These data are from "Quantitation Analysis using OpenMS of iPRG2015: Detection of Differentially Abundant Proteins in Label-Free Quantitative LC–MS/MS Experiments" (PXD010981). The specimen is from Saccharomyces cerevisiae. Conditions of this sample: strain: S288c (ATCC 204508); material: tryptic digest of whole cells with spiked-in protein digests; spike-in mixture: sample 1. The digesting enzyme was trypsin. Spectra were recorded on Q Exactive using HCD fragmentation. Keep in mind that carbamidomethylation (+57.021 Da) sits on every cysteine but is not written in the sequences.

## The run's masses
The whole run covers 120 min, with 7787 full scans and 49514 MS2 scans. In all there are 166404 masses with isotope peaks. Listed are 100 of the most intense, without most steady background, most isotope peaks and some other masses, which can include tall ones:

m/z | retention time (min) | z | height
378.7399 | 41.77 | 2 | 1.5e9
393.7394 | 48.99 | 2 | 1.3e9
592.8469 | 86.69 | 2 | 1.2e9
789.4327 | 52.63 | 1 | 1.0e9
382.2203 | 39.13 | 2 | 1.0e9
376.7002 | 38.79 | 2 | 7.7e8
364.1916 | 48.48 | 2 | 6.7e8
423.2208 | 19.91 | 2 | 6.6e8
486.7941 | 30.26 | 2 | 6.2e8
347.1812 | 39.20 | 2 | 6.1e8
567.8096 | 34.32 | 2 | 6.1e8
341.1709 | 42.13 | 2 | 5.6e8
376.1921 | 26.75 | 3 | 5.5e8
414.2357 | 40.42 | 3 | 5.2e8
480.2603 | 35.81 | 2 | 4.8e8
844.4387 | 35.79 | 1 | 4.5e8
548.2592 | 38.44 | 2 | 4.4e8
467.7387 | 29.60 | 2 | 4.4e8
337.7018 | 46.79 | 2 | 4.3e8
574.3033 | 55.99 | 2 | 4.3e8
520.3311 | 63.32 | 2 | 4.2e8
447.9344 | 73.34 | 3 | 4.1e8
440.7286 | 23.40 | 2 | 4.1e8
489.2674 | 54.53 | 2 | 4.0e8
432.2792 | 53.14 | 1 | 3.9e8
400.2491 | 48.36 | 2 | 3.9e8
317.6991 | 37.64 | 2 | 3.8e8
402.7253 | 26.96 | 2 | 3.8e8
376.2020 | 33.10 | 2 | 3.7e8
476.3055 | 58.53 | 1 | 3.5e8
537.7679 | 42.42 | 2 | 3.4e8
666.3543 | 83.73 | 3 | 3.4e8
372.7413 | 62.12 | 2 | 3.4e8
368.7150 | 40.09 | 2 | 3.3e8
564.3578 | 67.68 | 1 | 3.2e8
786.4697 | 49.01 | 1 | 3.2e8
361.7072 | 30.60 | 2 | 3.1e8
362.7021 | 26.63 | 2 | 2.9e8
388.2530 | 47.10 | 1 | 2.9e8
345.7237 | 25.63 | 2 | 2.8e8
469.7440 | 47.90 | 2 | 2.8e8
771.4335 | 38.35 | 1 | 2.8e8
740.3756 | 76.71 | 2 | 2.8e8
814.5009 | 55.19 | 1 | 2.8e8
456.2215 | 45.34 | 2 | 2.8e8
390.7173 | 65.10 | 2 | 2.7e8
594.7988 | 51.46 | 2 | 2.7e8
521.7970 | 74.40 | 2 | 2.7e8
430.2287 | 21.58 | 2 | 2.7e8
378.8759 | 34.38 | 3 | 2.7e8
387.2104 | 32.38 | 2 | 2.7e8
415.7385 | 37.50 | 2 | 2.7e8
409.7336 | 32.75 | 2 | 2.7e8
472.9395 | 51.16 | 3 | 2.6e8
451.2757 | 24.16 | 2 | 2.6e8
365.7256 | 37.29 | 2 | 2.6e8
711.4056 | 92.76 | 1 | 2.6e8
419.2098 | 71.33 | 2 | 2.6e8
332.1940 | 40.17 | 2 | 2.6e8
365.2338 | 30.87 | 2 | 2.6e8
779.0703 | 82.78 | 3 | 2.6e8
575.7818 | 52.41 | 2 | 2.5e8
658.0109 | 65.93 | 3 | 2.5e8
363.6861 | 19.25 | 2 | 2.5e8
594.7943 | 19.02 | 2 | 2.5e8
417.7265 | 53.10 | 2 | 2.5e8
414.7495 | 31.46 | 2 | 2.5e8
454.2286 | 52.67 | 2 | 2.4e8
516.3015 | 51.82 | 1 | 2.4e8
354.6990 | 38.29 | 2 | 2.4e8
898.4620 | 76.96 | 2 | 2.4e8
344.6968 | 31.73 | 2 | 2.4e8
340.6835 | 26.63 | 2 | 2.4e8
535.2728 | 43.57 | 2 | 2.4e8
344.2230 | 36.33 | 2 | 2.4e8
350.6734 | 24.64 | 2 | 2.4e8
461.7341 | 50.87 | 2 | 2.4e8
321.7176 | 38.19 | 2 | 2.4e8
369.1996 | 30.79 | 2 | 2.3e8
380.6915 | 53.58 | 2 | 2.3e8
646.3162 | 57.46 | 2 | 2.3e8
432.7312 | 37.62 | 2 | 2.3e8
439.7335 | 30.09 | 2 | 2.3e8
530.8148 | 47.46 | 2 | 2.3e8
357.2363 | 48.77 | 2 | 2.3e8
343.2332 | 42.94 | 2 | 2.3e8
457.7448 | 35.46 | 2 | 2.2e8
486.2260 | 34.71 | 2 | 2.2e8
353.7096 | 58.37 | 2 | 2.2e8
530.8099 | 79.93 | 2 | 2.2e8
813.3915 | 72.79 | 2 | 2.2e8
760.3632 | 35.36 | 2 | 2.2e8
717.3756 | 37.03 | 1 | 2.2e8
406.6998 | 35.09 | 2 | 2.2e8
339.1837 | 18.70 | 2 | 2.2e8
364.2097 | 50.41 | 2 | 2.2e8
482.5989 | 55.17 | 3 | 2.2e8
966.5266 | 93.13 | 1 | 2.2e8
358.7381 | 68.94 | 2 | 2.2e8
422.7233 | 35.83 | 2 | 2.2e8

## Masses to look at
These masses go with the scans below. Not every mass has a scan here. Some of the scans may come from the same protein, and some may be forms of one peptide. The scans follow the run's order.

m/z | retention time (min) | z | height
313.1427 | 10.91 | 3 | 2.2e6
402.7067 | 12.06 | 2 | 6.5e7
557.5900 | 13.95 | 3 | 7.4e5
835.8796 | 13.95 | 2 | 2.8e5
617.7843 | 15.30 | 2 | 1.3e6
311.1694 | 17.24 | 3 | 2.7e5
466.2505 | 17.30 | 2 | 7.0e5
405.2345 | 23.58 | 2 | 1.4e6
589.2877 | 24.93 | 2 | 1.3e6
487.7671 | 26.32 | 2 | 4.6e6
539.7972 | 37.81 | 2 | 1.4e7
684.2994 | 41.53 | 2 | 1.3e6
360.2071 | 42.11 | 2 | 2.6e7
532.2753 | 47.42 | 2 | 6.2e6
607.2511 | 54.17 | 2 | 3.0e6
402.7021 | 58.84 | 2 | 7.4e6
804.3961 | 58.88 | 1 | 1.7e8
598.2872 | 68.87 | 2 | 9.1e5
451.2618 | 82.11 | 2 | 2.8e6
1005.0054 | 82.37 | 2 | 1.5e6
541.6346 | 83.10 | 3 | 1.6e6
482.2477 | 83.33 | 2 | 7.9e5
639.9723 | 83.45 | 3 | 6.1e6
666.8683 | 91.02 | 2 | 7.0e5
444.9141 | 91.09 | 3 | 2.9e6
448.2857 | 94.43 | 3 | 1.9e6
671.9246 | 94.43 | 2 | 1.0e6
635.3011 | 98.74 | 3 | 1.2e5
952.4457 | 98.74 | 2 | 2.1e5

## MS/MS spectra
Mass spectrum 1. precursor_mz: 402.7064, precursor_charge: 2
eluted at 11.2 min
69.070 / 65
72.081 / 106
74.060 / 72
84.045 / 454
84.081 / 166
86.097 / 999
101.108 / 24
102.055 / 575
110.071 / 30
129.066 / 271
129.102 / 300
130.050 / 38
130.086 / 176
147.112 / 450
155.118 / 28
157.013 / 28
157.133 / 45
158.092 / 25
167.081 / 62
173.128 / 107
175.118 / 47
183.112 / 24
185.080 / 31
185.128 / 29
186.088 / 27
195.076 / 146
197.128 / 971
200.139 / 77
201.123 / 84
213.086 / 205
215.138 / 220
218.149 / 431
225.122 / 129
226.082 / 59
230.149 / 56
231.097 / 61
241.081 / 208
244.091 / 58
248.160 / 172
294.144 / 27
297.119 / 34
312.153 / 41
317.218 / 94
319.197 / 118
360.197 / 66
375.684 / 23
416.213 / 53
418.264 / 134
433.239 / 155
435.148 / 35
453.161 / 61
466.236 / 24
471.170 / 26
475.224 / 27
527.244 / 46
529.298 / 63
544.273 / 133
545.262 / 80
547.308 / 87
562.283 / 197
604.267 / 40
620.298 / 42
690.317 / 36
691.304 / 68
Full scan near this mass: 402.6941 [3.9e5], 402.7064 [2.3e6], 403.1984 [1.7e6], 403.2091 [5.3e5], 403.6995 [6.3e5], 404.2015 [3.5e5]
Best candidate: EIENATK
Probability: 99%
Peak annotations:
imm(T) 74.060
imm(E-H2O) 84.045
imm(K-NH3) 84.081
imm(L/I) 86.097
imm(K) 101.108
a1+ 102.055
y1-H2O+ 129.102
y1-NH3+ 130.086
y1+ 147.112
internal-NA-CO 158.092
internal-NA 186.088
a2+ 215.138
b2-H2O+ 225.122
internal-EN-H2O 226.082
y2-H2O+ 230.149
internal-EN 244.091
y2+ 248.160
y3+ 319.197
y4-NH3+ 416.213
y4+ 433.239
y5-H2O+ 544.273
y5+ 562.283

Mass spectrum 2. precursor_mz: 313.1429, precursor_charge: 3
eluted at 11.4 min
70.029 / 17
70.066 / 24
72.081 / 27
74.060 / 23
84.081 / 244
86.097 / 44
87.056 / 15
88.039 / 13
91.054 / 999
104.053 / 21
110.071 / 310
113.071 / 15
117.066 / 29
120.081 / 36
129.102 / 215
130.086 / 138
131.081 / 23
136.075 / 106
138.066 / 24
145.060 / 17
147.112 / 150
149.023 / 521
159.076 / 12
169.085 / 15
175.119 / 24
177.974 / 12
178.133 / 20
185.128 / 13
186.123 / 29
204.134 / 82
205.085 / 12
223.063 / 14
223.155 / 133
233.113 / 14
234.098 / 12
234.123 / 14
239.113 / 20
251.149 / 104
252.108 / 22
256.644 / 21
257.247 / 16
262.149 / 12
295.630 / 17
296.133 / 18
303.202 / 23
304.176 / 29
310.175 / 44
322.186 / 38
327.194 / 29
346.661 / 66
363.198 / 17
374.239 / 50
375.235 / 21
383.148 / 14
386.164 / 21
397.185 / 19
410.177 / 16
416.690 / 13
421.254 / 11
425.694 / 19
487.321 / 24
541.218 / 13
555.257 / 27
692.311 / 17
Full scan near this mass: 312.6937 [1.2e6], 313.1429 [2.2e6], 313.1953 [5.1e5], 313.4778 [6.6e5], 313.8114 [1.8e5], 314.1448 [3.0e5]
Best candidate: SGTHNMYK
Probability: 99%
Peak annotations:
y1++ 74.060
imm(K-NH3) 84.081
imm(N) 87.056
imm(M) 104.053
imm(H) 110.071
a2+ 117.066
y1-H2O+ 129.102
y1-NH3+ 130.086
imm(Y) 136.075
b2+ 145.060
y1+ 147.112
internal-GTH 296.133
y2+ 310.175
y5++ 346.661
internal-HNM 383.148
y6++ 397.185
internal-GTHN 410.177
y7-H2O++ 416.690
y7++ 425.694
y4+ 555.257
y5+ 692.311

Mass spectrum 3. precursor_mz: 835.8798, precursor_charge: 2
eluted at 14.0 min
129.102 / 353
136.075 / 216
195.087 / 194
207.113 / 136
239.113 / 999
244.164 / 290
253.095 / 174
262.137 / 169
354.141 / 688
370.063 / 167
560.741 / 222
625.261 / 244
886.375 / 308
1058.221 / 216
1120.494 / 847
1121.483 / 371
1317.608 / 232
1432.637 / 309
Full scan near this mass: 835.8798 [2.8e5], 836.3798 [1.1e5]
Best candidate: THDVGDEGGNESTKPK
Probability: 90%
Peak annotations:
y1-H2O+ 129.102
b2+ 239.113
y2+ 244.164
b3+ 354.141
b6+ 625.261
y13+ 1317.608
y14+ 1432.637

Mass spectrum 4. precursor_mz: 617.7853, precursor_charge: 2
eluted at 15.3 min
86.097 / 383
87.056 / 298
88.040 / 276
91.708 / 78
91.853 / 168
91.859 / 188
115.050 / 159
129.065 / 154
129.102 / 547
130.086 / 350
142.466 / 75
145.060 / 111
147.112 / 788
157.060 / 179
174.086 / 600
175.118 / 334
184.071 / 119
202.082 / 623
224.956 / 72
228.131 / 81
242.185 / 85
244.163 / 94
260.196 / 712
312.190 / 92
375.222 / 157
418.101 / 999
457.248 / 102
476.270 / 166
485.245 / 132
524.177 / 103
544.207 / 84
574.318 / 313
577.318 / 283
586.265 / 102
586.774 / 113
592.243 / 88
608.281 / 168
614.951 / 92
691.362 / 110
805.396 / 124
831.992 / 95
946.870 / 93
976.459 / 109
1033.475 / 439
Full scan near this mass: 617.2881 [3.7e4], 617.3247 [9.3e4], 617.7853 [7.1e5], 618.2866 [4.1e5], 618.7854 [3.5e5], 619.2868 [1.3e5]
Best candidate: NSGGNNNTTDLK
Probability: 99%
Peak annotations:
imm(L/I) 86.097
a1+ 87.056
imm(D) 88.040
internal-GG 115.050
y1-H2O+ 129.102
y1-NH3+ 130.086
internal-SG 145.060
y1+ 147.112
a2+ 174.086
b2-H2O+ 184.071
b2+ 202.082
y2-H2O+ 242.185
y2+ 260.196
y3+ 375.222
y4+ 476.270
b6+ 544.207
y5+ 577.318
y6+ 691.362
y7+ 805.396
y9+ 976.459
y10+ 1033.475

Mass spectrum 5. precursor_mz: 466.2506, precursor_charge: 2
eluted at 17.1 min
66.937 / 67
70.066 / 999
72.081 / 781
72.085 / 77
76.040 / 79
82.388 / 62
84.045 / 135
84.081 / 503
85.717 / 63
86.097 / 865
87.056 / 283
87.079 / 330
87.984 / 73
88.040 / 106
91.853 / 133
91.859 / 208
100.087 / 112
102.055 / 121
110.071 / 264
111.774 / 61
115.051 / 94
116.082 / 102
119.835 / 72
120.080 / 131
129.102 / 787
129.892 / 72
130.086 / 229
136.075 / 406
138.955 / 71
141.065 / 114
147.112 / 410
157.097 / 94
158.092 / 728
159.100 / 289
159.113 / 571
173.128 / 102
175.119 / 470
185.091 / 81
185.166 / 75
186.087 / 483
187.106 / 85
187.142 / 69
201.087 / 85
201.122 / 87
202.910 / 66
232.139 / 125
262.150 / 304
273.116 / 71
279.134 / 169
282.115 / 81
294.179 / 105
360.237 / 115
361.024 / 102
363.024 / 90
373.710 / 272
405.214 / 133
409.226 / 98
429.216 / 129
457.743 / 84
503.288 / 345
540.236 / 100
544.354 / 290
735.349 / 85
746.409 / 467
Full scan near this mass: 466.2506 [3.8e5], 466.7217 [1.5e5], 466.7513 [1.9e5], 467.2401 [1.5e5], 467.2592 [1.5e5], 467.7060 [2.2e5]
Best candidate: NASDALKGR
Probability: 99%
Peak annotations:
imm(K-NH3) 84.081
imm(L/I) 86.097
a1+ 87.056
imm(D) 88.040
a2+ 158.092
y1+ 175.119
b2+ 186.087
y2+ 232.139
b3+ 273.116
y3+ 360.237
y7++ 373.710
y8++ 409.226
parent-NH3++ 457.743
y5+ 544.354
y7+ 746.409

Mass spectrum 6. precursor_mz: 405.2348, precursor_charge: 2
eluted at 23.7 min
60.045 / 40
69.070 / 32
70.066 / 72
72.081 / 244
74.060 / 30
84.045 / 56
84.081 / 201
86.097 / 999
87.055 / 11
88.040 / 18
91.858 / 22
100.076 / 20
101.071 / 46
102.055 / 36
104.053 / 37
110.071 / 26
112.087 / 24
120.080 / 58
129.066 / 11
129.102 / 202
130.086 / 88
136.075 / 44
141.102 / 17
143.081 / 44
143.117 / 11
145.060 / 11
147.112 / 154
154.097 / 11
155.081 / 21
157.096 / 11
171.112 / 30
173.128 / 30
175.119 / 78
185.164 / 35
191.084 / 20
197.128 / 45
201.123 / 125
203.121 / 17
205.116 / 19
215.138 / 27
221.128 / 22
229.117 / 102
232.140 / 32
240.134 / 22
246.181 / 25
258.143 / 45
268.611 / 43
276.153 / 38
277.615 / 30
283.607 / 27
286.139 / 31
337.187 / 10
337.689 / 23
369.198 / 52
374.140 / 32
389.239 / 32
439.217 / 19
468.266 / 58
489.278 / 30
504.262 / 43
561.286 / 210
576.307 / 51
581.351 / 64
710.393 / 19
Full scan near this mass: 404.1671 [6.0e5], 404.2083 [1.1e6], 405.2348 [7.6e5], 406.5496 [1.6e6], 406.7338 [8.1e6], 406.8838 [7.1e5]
Best candidate: VEIVGHR
Probability: 99%
Peak annotations:
imm(V) 72.081
imm(E-H2O) 84.045
imm(L/I) 86.097
imm(E) 102.055
imm(H) 110.071
imm(R-NH3) 112.087
internal-VG-CO 129.102
internal-VG 157.096
y1+ 175.119
a2+ 201.123
b2+ 229.117
y3+ 369.198
y4+ 468.266
y5+ 581.351
y6+ 710.393

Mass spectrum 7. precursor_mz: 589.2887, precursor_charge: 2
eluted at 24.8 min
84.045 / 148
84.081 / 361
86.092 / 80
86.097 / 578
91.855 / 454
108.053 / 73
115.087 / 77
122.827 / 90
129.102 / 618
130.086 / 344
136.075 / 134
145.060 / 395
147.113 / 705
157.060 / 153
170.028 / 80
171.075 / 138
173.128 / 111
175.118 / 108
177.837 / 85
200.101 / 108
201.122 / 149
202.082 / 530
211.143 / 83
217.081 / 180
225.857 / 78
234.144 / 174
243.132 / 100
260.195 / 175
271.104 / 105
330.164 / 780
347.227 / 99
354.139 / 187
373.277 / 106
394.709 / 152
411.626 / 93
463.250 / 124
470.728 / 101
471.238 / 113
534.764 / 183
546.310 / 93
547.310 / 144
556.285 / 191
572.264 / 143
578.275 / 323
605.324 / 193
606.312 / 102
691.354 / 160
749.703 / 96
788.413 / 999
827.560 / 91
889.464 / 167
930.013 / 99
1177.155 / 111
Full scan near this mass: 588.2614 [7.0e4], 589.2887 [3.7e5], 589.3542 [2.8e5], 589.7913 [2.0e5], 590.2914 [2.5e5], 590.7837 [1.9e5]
Best candidate: SGGSTPLDSQTK
Probability: 99%
Peak annotations:
imm(Q-NH3) 84.045
imm(K-NH3) 84.081
imm(L/I) 86.097
y1-H2O+ 129.102
y1-NH3+ 130.086
b2+ 145.060
y1+ 147.113
b3+ 202.082
internal-PL 211.143
b4-H2O+ 271.104
y7++ 394.709
y4+ 463.250
y5+ 578.275
y6+ 691.354
y7+ 788.413
y8+ 889.464

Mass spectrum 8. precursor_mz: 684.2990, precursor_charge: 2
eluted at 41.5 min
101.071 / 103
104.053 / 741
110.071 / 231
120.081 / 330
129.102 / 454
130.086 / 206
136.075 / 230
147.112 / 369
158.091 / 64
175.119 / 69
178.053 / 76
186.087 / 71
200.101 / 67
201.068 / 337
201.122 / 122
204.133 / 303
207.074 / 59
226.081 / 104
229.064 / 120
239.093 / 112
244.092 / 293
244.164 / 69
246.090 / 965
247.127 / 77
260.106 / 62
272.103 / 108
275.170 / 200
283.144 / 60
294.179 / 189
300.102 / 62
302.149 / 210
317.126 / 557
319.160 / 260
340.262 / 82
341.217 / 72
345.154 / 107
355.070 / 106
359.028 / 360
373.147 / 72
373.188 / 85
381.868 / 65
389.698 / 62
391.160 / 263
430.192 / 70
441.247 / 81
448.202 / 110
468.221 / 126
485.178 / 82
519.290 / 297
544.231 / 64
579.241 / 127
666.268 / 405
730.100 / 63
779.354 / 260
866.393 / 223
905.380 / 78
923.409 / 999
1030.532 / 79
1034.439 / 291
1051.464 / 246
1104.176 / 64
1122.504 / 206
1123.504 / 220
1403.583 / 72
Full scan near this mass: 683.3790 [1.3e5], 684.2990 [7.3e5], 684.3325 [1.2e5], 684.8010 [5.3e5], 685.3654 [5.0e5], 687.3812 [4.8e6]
Best candidate: MNAQGSLSMEDGK
Probability: 99%
Peak annotations:
imm(Q) 101.071
imm(M) 104.053
y1-H2O+ 129.102
y1-NH3+ 130.086
y1+ 147.112
internal-NA-CO 158.091
internal-NA 186.087
internal-AQ 200.101
internal-SL 201.122
y2+ 204.133
b2-NH3+ 229.064
b2+ 246.090
b3-NH3+ 300.102
b3+ 317.126
y3+ 319.160
y4-H2O+ 430.192
y4+ 448.202
b5-NH3+ 485.178
y5+ 579.241
y6+ 666.268
y7+ 779.354
y8+ 866.393
y9+ 923.409
y10-NH3+ 1034.439
y10+ 1051.464
y11+ 1122.504
y11+ isotope 1123.504

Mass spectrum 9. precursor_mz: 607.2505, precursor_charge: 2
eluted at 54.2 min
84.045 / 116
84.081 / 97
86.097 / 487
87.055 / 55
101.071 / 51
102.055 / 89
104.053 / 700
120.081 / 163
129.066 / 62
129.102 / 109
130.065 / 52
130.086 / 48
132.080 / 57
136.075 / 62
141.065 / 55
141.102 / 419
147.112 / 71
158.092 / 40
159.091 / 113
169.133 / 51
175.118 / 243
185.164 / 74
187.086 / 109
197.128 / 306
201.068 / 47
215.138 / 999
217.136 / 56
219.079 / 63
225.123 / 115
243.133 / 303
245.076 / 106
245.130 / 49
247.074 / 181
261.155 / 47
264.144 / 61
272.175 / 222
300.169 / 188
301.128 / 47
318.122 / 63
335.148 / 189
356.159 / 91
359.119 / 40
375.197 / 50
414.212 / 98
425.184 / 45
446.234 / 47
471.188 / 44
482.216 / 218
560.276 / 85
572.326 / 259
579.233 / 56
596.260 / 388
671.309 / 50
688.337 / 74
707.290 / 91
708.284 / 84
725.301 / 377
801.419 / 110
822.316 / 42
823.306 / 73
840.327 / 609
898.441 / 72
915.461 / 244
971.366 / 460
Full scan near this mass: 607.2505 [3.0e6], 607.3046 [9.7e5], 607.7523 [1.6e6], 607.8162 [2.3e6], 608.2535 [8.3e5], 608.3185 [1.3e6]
Best candidate: ELMDENFCR
Probability: 99%
Peak annotations:
imm(E-H2O) 84.045
imm(L/I) 86.097
imm(N) 87.055
a1+ 102.055
imm(M) 104.053
imm(F) 120.081
y1-NH3+ 158.092
y1+ 175.118
a2+ 215.138
internal-LM-CO 217.136
internal-MD-CO 219.079
b2-H2O+ 225.123
b2+ 243.133
internal-DE 245.076
internal-LM 245.130
internal-MD 247.074
y2-NH3+ 318.122
y2+ 335.148
b3-H2O+ 356.159
internal-DEN 359.119
b4-H2O+ 471.188
y3+ 482.216
y4-NH3+ 579.233
y4+ 596.260
y5-H2O+ 707.290
y5+ 725.301
y6-H2O+ 822.316
y6-NH3+ 823.306
y6+ 840.327
y7+ 971.366

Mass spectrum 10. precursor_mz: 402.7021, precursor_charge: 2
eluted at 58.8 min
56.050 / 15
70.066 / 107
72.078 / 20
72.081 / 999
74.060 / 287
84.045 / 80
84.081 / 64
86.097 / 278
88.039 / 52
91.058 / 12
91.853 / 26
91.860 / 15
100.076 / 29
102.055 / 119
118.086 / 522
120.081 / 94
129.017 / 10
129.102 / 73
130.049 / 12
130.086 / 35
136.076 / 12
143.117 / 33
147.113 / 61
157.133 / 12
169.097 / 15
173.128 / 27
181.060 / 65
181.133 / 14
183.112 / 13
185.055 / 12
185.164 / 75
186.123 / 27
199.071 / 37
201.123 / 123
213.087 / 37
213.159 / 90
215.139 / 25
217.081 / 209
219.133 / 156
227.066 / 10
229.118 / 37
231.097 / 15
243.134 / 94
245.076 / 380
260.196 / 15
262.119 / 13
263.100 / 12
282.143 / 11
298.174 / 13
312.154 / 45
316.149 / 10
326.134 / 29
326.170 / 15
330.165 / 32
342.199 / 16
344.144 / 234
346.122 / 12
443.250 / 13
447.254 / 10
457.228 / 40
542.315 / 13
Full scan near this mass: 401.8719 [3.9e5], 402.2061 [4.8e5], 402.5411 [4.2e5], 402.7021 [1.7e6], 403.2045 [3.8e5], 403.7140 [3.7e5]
Best candidate: DEVLETV
Probability: 95%
Peak annotations:
imm(V) 72.081
imm(T) 74.060
imm(E-H2O) 84.045
imm(L/I) 86.097
a1+ 88.039
y1-H2O+ 100.076
imm(E) 102.055
y1+ 118.086
internal-VL-CO 185.164
y2-H2O+ 201.123
internal-ET-H2O 213.087
internal-VL 213.159
internal-LE-CO 215.139
a2+ 217.081
y2+ 219.133
b2-H2O+ 227.066
internal-EV 229.118
internal-ET 231.097
internal-LE 243.134
b2+ 245.076
a3+ 316.149
b3-H2O+ 326.134
y3-H2O+ 330.165
internal-EVL 342.199
b3+ 344.144
y4-H2O+ 443.250
b4+ 457.228
y5-H2O+ 542.315

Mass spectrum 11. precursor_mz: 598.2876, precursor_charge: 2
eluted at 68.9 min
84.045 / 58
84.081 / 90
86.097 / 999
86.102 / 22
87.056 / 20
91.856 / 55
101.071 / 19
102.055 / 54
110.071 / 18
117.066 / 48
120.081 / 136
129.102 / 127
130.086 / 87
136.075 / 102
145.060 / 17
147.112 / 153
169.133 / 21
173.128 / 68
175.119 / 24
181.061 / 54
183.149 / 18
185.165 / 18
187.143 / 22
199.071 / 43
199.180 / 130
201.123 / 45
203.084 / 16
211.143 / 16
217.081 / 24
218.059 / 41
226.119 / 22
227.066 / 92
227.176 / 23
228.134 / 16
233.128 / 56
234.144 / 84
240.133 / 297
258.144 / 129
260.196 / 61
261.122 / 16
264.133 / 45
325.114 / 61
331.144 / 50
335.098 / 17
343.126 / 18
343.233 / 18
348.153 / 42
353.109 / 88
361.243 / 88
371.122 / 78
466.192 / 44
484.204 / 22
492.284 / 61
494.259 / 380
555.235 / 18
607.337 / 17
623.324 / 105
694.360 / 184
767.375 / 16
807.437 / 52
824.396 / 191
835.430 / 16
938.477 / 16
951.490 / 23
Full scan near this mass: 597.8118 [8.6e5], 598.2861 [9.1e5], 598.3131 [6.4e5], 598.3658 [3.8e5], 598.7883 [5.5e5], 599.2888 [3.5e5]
Best candidate: EDGSLAMMTLK
Probability: 99%
Peak annotations:
imm(E-H2O) 84.045
imm(K-NH3) 84.081
imm(L/I) 86.097
a1+ 102.055
internal-GS-CO 117.066
y1-H2O+ 129.102
y1-NH3+ 130.086
internal-GS 145.060
y1+ 147.112
internal-SL-CO 173.128
internal-SL 201.123
internal-AM 203.084
a2+ 217.081
b2-H2O+ 227.066
internal-GSL-H2O 240.133
internal-GSL 258.144
y2+ 260.196
y3-H2O+ 343.233
y3+ 361.243
b4-H2O+ 371.122
b5-H2O+ 484.204
y4+ 492.284
b6-H2O+ 555.235
y5+ 623.324
y6+ 694.360
y7+ 807.437
y9+ 951.490

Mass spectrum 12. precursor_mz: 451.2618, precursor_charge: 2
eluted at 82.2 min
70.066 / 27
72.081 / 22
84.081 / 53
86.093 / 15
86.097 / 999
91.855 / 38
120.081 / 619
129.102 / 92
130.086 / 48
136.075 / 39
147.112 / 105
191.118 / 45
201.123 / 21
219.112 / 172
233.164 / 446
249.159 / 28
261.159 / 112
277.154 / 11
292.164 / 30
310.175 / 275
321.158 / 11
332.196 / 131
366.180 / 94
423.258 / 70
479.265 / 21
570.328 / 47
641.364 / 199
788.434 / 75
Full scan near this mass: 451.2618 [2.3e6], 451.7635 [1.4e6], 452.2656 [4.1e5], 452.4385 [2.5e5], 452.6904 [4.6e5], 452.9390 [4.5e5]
Best candidate: LFAFIYK
Probability: 99%
Peak annotations:
imm(K-NH3) 84.081
imm(L/I) 86.097
imm(F) 120.081
y1-H2O+ 129.102
y1-NH3+ 130.086
imm(Y) 136.075
y1+ 147.112
internal-FA-CO 191.118
internal-FA 219.112
a2+ 233.164
b2+ 261.159
y4-NH3++ 277.154
y2-H2O+ 292.164
y2+ 310.175
b3+ 332.196
internal-FAF 366.180
y3+ 423.258
b4+ 479.265
y4+ 570.328
y5+ 641.364
y6+ 788.434

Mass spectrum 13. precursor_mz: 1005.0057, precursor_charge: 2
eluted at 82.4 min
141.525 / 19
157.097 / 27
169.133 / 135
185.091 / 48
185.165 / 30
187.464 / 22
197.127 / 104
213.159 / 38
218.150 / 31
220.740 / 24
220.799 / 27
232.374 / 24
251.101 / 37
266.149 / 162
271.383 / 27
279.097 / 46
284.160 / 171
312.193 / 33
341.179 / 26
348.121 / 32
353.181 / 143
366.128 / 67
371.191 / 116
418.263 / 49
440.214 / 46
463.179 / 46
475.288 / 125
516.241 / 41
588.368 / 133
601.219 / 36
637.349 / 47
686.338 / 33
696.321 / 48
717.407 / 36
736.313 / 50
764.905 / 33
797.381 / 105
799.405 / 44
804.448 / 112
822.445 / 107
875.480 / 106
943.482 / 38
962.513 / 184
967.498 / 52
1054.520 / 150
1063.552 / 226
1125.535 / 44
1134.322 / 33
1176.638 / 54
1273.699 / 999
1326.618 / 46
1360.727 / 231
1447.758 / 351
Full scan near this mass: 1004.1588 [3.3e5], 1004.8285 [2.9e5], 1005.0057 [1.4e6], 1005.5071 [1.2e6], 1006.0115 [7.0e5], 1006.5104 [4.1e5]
Best candidate: YDSPVSSPITSASELGSIAK
Probability: 99%
Peak annotations:
internal-SP-CO 157.097
internal-PV-CO 169.133
internal-SP 185.091
internal-PV 197.127
y2+ 218.150
a2+ 251.101
internal-SPV-H2O 266.149
b2+ 279.097
internal-SPV 284.160
internal-PIT 312.193
b3-H2O+ 348.121
b3+ 366.128
internal-SPVS 371.191
y4+ 418.263
b4+ 463.179
y5+ 475.288
y6+ 588.368
y13++ 637.349
y7+ 717.407
b7+ 736.313
y16-H2O++ 764.905
y8+ 804.448
y17++ 822.445
y9+ 875.480
y10+ 962.513
y11+ 1063.552
y12+ 1176.638
y13+ 1273.699
y14+ 1360.727
y15+ 1447.758

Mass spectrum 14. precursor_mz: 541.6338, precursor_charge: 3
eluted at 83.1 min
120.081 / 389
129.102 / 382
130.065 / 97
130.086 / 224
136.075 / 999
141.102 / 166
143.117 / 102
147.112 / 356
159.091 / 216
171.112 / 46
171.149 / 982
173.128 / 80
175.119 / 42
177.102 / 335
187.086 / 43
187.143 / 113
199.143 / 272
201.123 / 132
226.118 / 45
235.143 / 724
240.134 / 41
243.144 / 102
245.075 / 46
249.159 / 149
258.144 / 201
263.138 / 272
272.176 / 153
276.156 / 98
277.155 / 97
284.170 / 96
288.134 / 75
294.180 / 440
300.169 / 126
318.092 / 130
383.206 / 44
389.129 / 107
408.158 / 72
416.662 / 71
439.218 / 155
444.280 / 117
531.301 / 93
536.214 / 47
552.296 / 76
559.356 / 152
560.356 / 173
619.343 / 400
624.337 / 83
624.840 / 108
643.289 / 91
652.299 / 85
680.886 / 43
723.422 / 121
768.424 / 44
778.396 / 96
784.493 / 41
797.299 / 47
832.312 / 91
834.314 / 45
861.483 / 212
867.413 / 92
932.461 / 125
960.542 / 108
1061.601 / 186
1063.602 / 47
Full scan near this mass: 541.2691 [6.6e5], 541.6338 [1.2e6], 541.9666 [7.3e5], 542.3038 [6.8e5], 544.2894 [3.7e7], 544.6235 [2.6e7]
Best candidate: VYLWTVNKPIDFK
Probability: 99%
Peak annotations:
imm(F) 120.081
y1-H2O+ 129.102
y1-NH3+ 130.086
imm(Y) 136.075
y1+ 147.112
imm(W) 159.091
internal-TV-CO 173.128
internal-TV 201.123
a2+ 235.143
internal-NK 243.144
b2+ 263.138
internal-LW-CO 272.176
y2-NH3+ 277.155
internal-WT 288.134
y2+ 294.180
internal-LW 300.169
y9++ 531.301
y5+ 619.343
y10++ 624.337
y10++ isotope 624.840
y11++ 680.886
y7+ 861.483
y8+ 960.542
y9+ 1061.601

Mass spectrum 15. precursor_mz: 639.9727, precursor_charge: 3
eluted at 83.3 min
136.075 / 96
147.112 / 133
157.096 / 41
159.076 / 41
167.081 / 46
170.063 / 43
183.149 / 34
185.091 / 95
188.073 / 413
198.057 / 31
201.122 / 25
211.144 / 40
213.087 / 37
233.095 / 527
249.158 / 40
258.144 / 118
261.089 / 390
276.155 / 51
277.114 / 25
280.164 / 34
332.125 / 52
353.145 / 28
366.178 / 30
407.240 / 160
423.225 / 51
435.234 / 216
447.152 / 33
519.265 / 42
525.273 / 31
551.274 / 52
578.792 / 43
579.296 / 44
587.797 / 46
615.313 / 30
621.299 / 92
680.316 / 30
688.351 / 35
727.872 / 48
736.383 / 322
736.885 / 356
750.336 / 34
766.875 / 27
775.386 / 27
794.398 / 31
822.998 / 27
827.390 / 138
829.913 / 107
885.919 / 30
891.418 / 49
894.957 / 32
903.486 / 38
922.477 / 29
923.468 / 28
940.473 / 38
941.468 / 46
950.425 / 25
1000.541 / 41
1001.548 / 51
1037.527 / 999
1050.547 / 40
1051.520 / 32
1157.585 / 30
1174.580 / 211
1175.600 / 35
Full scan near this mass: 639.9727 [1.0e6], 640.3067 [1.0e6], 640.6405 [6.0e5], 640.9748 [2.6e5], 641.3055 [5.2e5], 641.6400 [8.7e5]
Best candidate: MEADPSLHPLFEQFEK
Probability: 99%
Peak annotations:
y1+ 147.112
internal-PS-CO 157.096
internal-PS-H2O 167.081
internal-PL-CO 183.149
internal-PS 185.091
internal-SL 201.122
internal-PL 211.144
internal-DP 213.087
a2+ 233.095
y2-H2O+ 258.144
b2+ 261.089
y2+ 276.155
b3+ 332.125
y3+ 423.225
internal-PSLH 435.234
b4+ 447.152
y8++ 519.265
y4+ 551.274
y9-H2O++ 578.792
y9-H2O++ isotope 579.296
y9++ 587.797
internal-PLFEQ 615.313
y5+ 680.316
y12-NH3++ 727.872
y12++ 736.383
y12++ isotope 736.885
y6+ 827.390
y7-H2O+ 922.477
y7+ 940.473
y8+ 1037.527
y9+ 1174.580

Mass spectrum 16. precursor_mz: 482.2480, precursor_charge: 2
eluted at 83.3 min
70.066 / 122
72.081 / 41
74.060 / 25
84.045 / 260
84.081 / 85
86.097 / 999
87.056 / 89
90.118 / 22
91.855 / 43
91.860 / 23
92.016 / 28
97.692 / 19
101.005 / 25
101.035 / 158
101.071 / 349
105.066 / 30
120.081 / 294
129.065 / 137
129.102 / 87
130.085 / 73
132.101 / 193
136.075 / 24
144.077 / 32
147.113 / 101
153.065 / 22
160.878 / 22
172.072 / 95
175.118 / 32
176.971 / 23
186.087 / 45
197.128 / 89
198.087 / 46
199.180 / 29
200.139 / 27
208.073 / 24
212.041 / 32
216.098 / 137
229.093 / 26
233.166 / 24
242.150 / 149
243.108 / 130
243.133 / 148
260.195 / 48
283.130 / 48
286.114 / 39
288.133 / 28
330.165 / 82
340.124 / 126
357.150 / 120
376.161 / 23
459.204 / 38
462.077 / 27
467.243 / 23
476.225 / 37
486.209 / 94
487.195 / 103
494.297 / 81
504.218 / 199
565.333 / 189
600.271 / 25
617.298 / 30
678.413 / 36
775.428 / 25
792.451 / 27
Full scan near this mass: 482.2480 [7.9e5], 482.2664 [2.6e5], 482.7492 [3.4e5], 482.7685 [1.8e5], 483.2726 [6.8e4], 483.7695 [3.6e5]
Best candidate: QNNFLSQL
Probability: 98%
Peak annotations:
imm(Q-NH3) 84.045
imm(L/I) 86.097
imm(N) 87.056
a1+ 101.071
imm(F) 120.081
y1+ 132.101
internal-SQ-H2O 198.087
internal-SQ 216.098
internal-NN 229.093
y2-H2O+ 242.150
b2+ 243.108
y2-NH3+ 243.133
y3-NH3+ 330.165
b3-NH3+ 340.124
b3+ 357.150
internal-NNF 376.161
a4+ 476.225
b4-H2O+ 486.209
b4-NH3+ 487.195
b4+ 504.218
b5-NH3+ 600.271
b5+ 617.298

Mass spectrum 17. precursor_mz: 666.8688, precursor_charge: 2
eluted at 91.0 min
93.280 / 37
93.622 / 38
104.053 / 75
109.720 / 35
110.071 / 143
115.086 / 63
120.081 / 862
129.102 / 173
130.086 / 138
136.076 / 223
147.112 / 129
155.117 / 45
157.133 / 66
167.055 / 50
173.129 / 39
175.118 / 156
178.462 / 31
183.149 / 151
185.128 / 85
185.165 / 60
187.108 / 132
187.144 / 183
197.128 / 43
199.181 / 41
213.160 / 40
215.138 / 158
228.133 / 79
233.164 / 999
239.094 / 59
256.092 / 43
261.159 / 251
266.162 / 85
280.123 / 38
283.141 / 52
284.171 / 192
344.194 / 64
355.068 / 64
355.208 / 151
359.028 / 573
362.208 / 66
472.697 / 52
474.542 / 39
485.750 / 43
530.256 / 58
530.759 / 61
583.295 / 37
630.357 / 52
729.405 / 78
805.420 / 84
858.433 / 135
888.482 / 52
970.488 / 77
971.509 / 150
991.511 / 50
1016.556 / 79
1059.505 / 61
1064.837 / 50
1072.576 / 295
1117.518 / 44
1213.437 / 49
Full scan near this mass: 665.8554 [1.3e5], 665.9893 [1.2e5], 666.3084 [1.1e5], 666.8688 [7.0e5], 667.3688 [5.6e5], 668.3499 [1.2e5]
Best candidate: FITLENFLAHK
Probability: 99%
Peak annotations:
imm(H) 110.071
imm(F) 120.081
y1-H2O+ 129.102
y1-NH3+ 130.086
y1+ 147.112
internal-LA-CO 157.133
internal-LA 185.128
internal-IT-CO 187.144
internal-IT-H2O 197.128
internal-IT 215.138
a2+ 233.164
b2+ 261.159
y2-H2O+ 266.162
y2+ 284.171
b3-H2O+ 344.194
y3+ 355.208
b3+ 362.208
y6+ 729.405
y9+ 1072.576

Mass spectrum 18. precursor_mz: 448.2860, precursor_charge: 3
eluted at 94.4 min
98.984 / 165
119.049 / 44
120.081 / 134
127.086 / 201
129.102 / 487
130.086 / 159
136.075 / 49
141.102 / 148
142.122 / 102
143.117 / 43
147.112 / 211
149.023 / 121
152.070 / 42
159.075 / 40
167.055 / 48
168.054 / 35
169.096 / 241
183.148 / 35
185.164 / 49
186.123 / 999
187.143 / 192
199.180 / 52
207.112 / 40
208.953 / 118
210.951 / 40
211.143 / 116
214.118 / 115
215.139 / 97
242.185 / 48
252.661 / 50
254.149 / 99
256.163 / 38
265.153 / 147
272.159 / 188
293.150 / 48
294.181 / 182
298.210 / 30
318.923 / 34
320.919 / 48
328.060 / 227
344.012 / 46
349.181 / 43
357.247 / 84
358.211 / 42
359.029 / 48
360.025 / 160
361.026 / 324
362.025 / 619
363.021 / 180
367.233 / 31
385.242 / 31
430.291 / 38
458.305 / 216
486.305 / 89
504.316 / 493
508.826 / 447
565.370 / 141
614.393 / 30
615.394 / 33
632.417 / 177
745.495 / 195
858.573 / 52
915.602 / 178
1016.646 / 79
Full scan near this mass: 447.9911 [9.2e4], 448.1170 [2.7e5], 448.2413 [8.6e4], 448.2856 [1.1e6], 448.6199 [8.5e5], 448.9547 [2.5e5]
Best candidate: NVITGLIKPLFK
Probability: 99%
Peak annotations:
imm(F) 120.081
y1-H2O+ 129.102
y1-NH3+ 130.086
y1+ 147.112
internal-TG 159.075
internal-PL-CO 183.148
a2+ 186.123
internal-IT-CO 187.143
internal-PL 211.143
b2+ 214.118
internal-IT 215.139
internal-IK 242.185
y4++ 252.661
internal-ITG-H2O 254.149
internal-ITG 272.159
y2+ 294.181
internal-PLF 358.211
internal-ITGL 385.242
y8++ 458.305
y4-H2O+ 486.305
y4+ 504.316
y9++ 508.826
y10++ 565.370
y5+ 632.417
y6+ 745.495
y7+ 858.573
y8+ 915.602
y9+ 1016.646

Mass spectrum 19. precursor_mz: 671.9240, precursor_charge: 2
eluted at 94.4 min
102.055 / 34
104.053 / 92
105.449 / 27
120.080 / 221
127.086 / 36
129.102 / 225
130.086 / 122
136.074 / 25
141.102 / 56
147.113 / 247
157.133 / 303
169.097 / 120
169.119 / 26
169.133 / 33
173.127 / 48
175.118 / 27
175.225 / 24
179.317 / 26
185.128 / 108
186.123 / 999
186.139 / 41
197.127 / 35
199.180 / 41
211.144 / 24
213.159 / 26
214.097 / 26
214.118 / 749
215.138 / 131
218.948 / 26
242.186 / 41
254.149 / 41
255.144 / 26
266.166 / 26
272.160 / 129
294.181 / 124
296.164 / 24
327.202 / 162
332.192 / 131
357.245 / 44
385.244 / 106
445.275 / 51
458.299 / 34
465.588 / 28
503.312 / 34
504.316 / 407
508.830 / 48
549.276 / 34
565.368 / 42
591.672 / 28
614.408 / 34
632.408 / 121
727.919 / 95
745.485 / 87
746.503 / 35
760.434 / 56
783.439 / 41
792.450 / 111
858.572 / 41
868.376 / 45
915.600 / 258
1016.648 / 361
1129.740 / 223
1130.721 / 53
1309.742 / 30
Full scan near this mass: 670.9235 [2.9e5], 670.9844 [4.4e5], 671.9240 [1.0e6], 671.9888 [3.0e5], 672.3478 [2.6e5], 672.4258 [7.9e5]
Same neutral mass as scan 18, at another charge and at about the same time. Recurring here: that scan's y5+, y6+, y7+, y8+, y8++, y9+, y9++ and y10++.
Best candidate: NVITGLIKPLFK
Probability: 99%
Peak annotations:
imm(F) 120.080
y1-H2O+ 129.102
y1-NH3+ 130.086
y1+ 147.113
a2+ 186.123
internal-IT-H2O 197.127
internal-PL 211.144
internal-VI 213.159
b2+ 214.118
internal-IT 215.138
internal-IK 242.186
internal-ITG-H2O 254.149
internal-ITG 272.160
y2+ 294.181
b3+ 327.202
internal-ITGL 385.244
y8++ 458.299
y4+ 504.316
y9++ 508.830
y10++ 565.368
y5+ 632.408
y6+ 745.485
y7+ 858.572
y8+ 915.600
y9+ 1016.648
y10+ 1129.740

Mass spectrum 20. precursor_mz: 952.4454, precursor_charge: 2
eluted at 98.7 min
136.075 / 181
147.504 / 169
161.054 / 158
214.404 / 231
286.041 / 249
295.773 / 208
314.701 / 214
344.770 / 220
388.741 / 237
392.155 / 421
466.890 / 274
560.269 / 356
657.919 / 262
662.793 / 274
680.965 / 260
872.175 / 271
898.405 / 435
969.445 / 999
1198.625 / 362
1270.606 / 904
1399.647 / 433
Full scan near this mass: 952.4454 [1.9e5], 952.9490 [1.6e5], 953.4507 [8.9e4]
Best candidate: YNNLETSLAATFGSMER
Probability: 90%
Peak annotations:
imm(Y) 136.075
b3+ 392.155
y8+ 898.405
y9+ 969.445
y12+ 1270.606
y13+ 1399.647

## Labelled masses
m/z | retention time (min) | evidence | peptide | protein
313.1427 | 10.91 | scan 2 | SGTHNMYK | RPL20A
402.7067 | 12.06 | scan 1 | EIENATK | RPS1B (or a close relative)
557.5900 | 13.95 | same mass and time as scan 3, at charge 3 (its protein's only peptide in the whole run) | THDVGDEGGNESTKPK | PTK2 (rests on one peptide)
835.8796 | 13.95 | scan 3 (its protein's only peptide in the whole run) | THDVGDEGGNESTKPK | PTK2 (rests on one peptide)
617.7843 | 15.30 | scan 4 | NSGGNNNTTDLK | GSF2
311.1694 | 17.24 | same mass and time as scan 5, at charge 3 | NASDALKGR | RPS1B
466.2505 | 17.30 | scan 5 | NASDALKGR | RPS1B
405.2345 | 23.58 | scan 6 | VEIVGHR | PGC1
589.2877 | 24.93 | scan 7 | SGGSTPLDSQTK | BNI5
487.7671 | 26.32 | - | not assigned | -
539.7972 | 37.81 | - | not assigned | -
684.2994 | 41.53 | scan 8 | MNAQGSLSMEDGK | BNI5
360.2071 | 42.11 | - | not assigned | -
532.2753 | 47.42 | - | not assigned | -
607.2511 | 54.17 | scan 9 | ELMDENFCR | COX15
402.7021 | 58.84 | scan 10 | DEVLETV | RPS1B (or a close relative)
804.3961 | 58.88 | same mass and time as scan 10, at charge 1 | DEVLETV | RPS1B (or a close relative)
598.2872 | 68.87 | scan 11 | EDGSLAMMTLK | PGC1
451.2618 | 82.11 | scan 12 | LFAFIYK | MVD1
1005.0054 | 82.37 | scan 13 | YDSPVSSPITSASELGSIAK | BNI5
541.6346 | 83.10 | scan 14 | VYLWTVNKPIDFK | PGC1
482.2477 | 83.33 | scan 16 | QNNFLSQL | MRPL37
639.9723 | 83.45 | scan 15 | MEADPSLHPLFEQFEK | RPN9
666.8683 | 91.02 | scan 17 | FITLENFLAHK | UTP22
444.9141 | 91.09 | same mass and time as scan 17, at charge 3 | FITLENFLAHK | UTP22
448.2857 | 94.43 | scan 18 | NVITGLIKPLFK | UTP22
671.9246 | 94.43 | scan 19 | NVITGLIKPLFK | UTP22
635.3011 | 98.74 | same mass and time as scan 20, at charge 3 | YNNLETSLAATFGSMER | UTP22
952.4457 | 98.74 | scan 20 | YNNLETSLAATFGSMER | UTP22

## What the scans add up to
- Scans 1, 5 and 10: 3 peptides of Small ribosomal subunit protein eS1B (RPS1B, P23248). These scans cover residues 56-64, 196-202 and 249-255 of its 255 residues. 2 of the peptides could also come from a close relative.
- Scans 6, 11 and 14: 3 peptides of Phosphatidylglycerol phospholipase C (PGC1, Q08959). These scans cover residues 2-8, 78-88 and 217-229 of its 321 residues.
- Scans 7, 8 and 13: 3 peptides of Bud neck protein 5 (BNI5, P53890). These scans cover residues 270-281, 344-363 and 388-400 of its 448 residues.
- Scans 17, 18, 19 and 20: 3 peptides of U3 small nucleolar RNA-associated protein 22 (UTP22, P53254). These scans cover residues 536-552, 555-565 and 1180-1191 of its 1237 residues.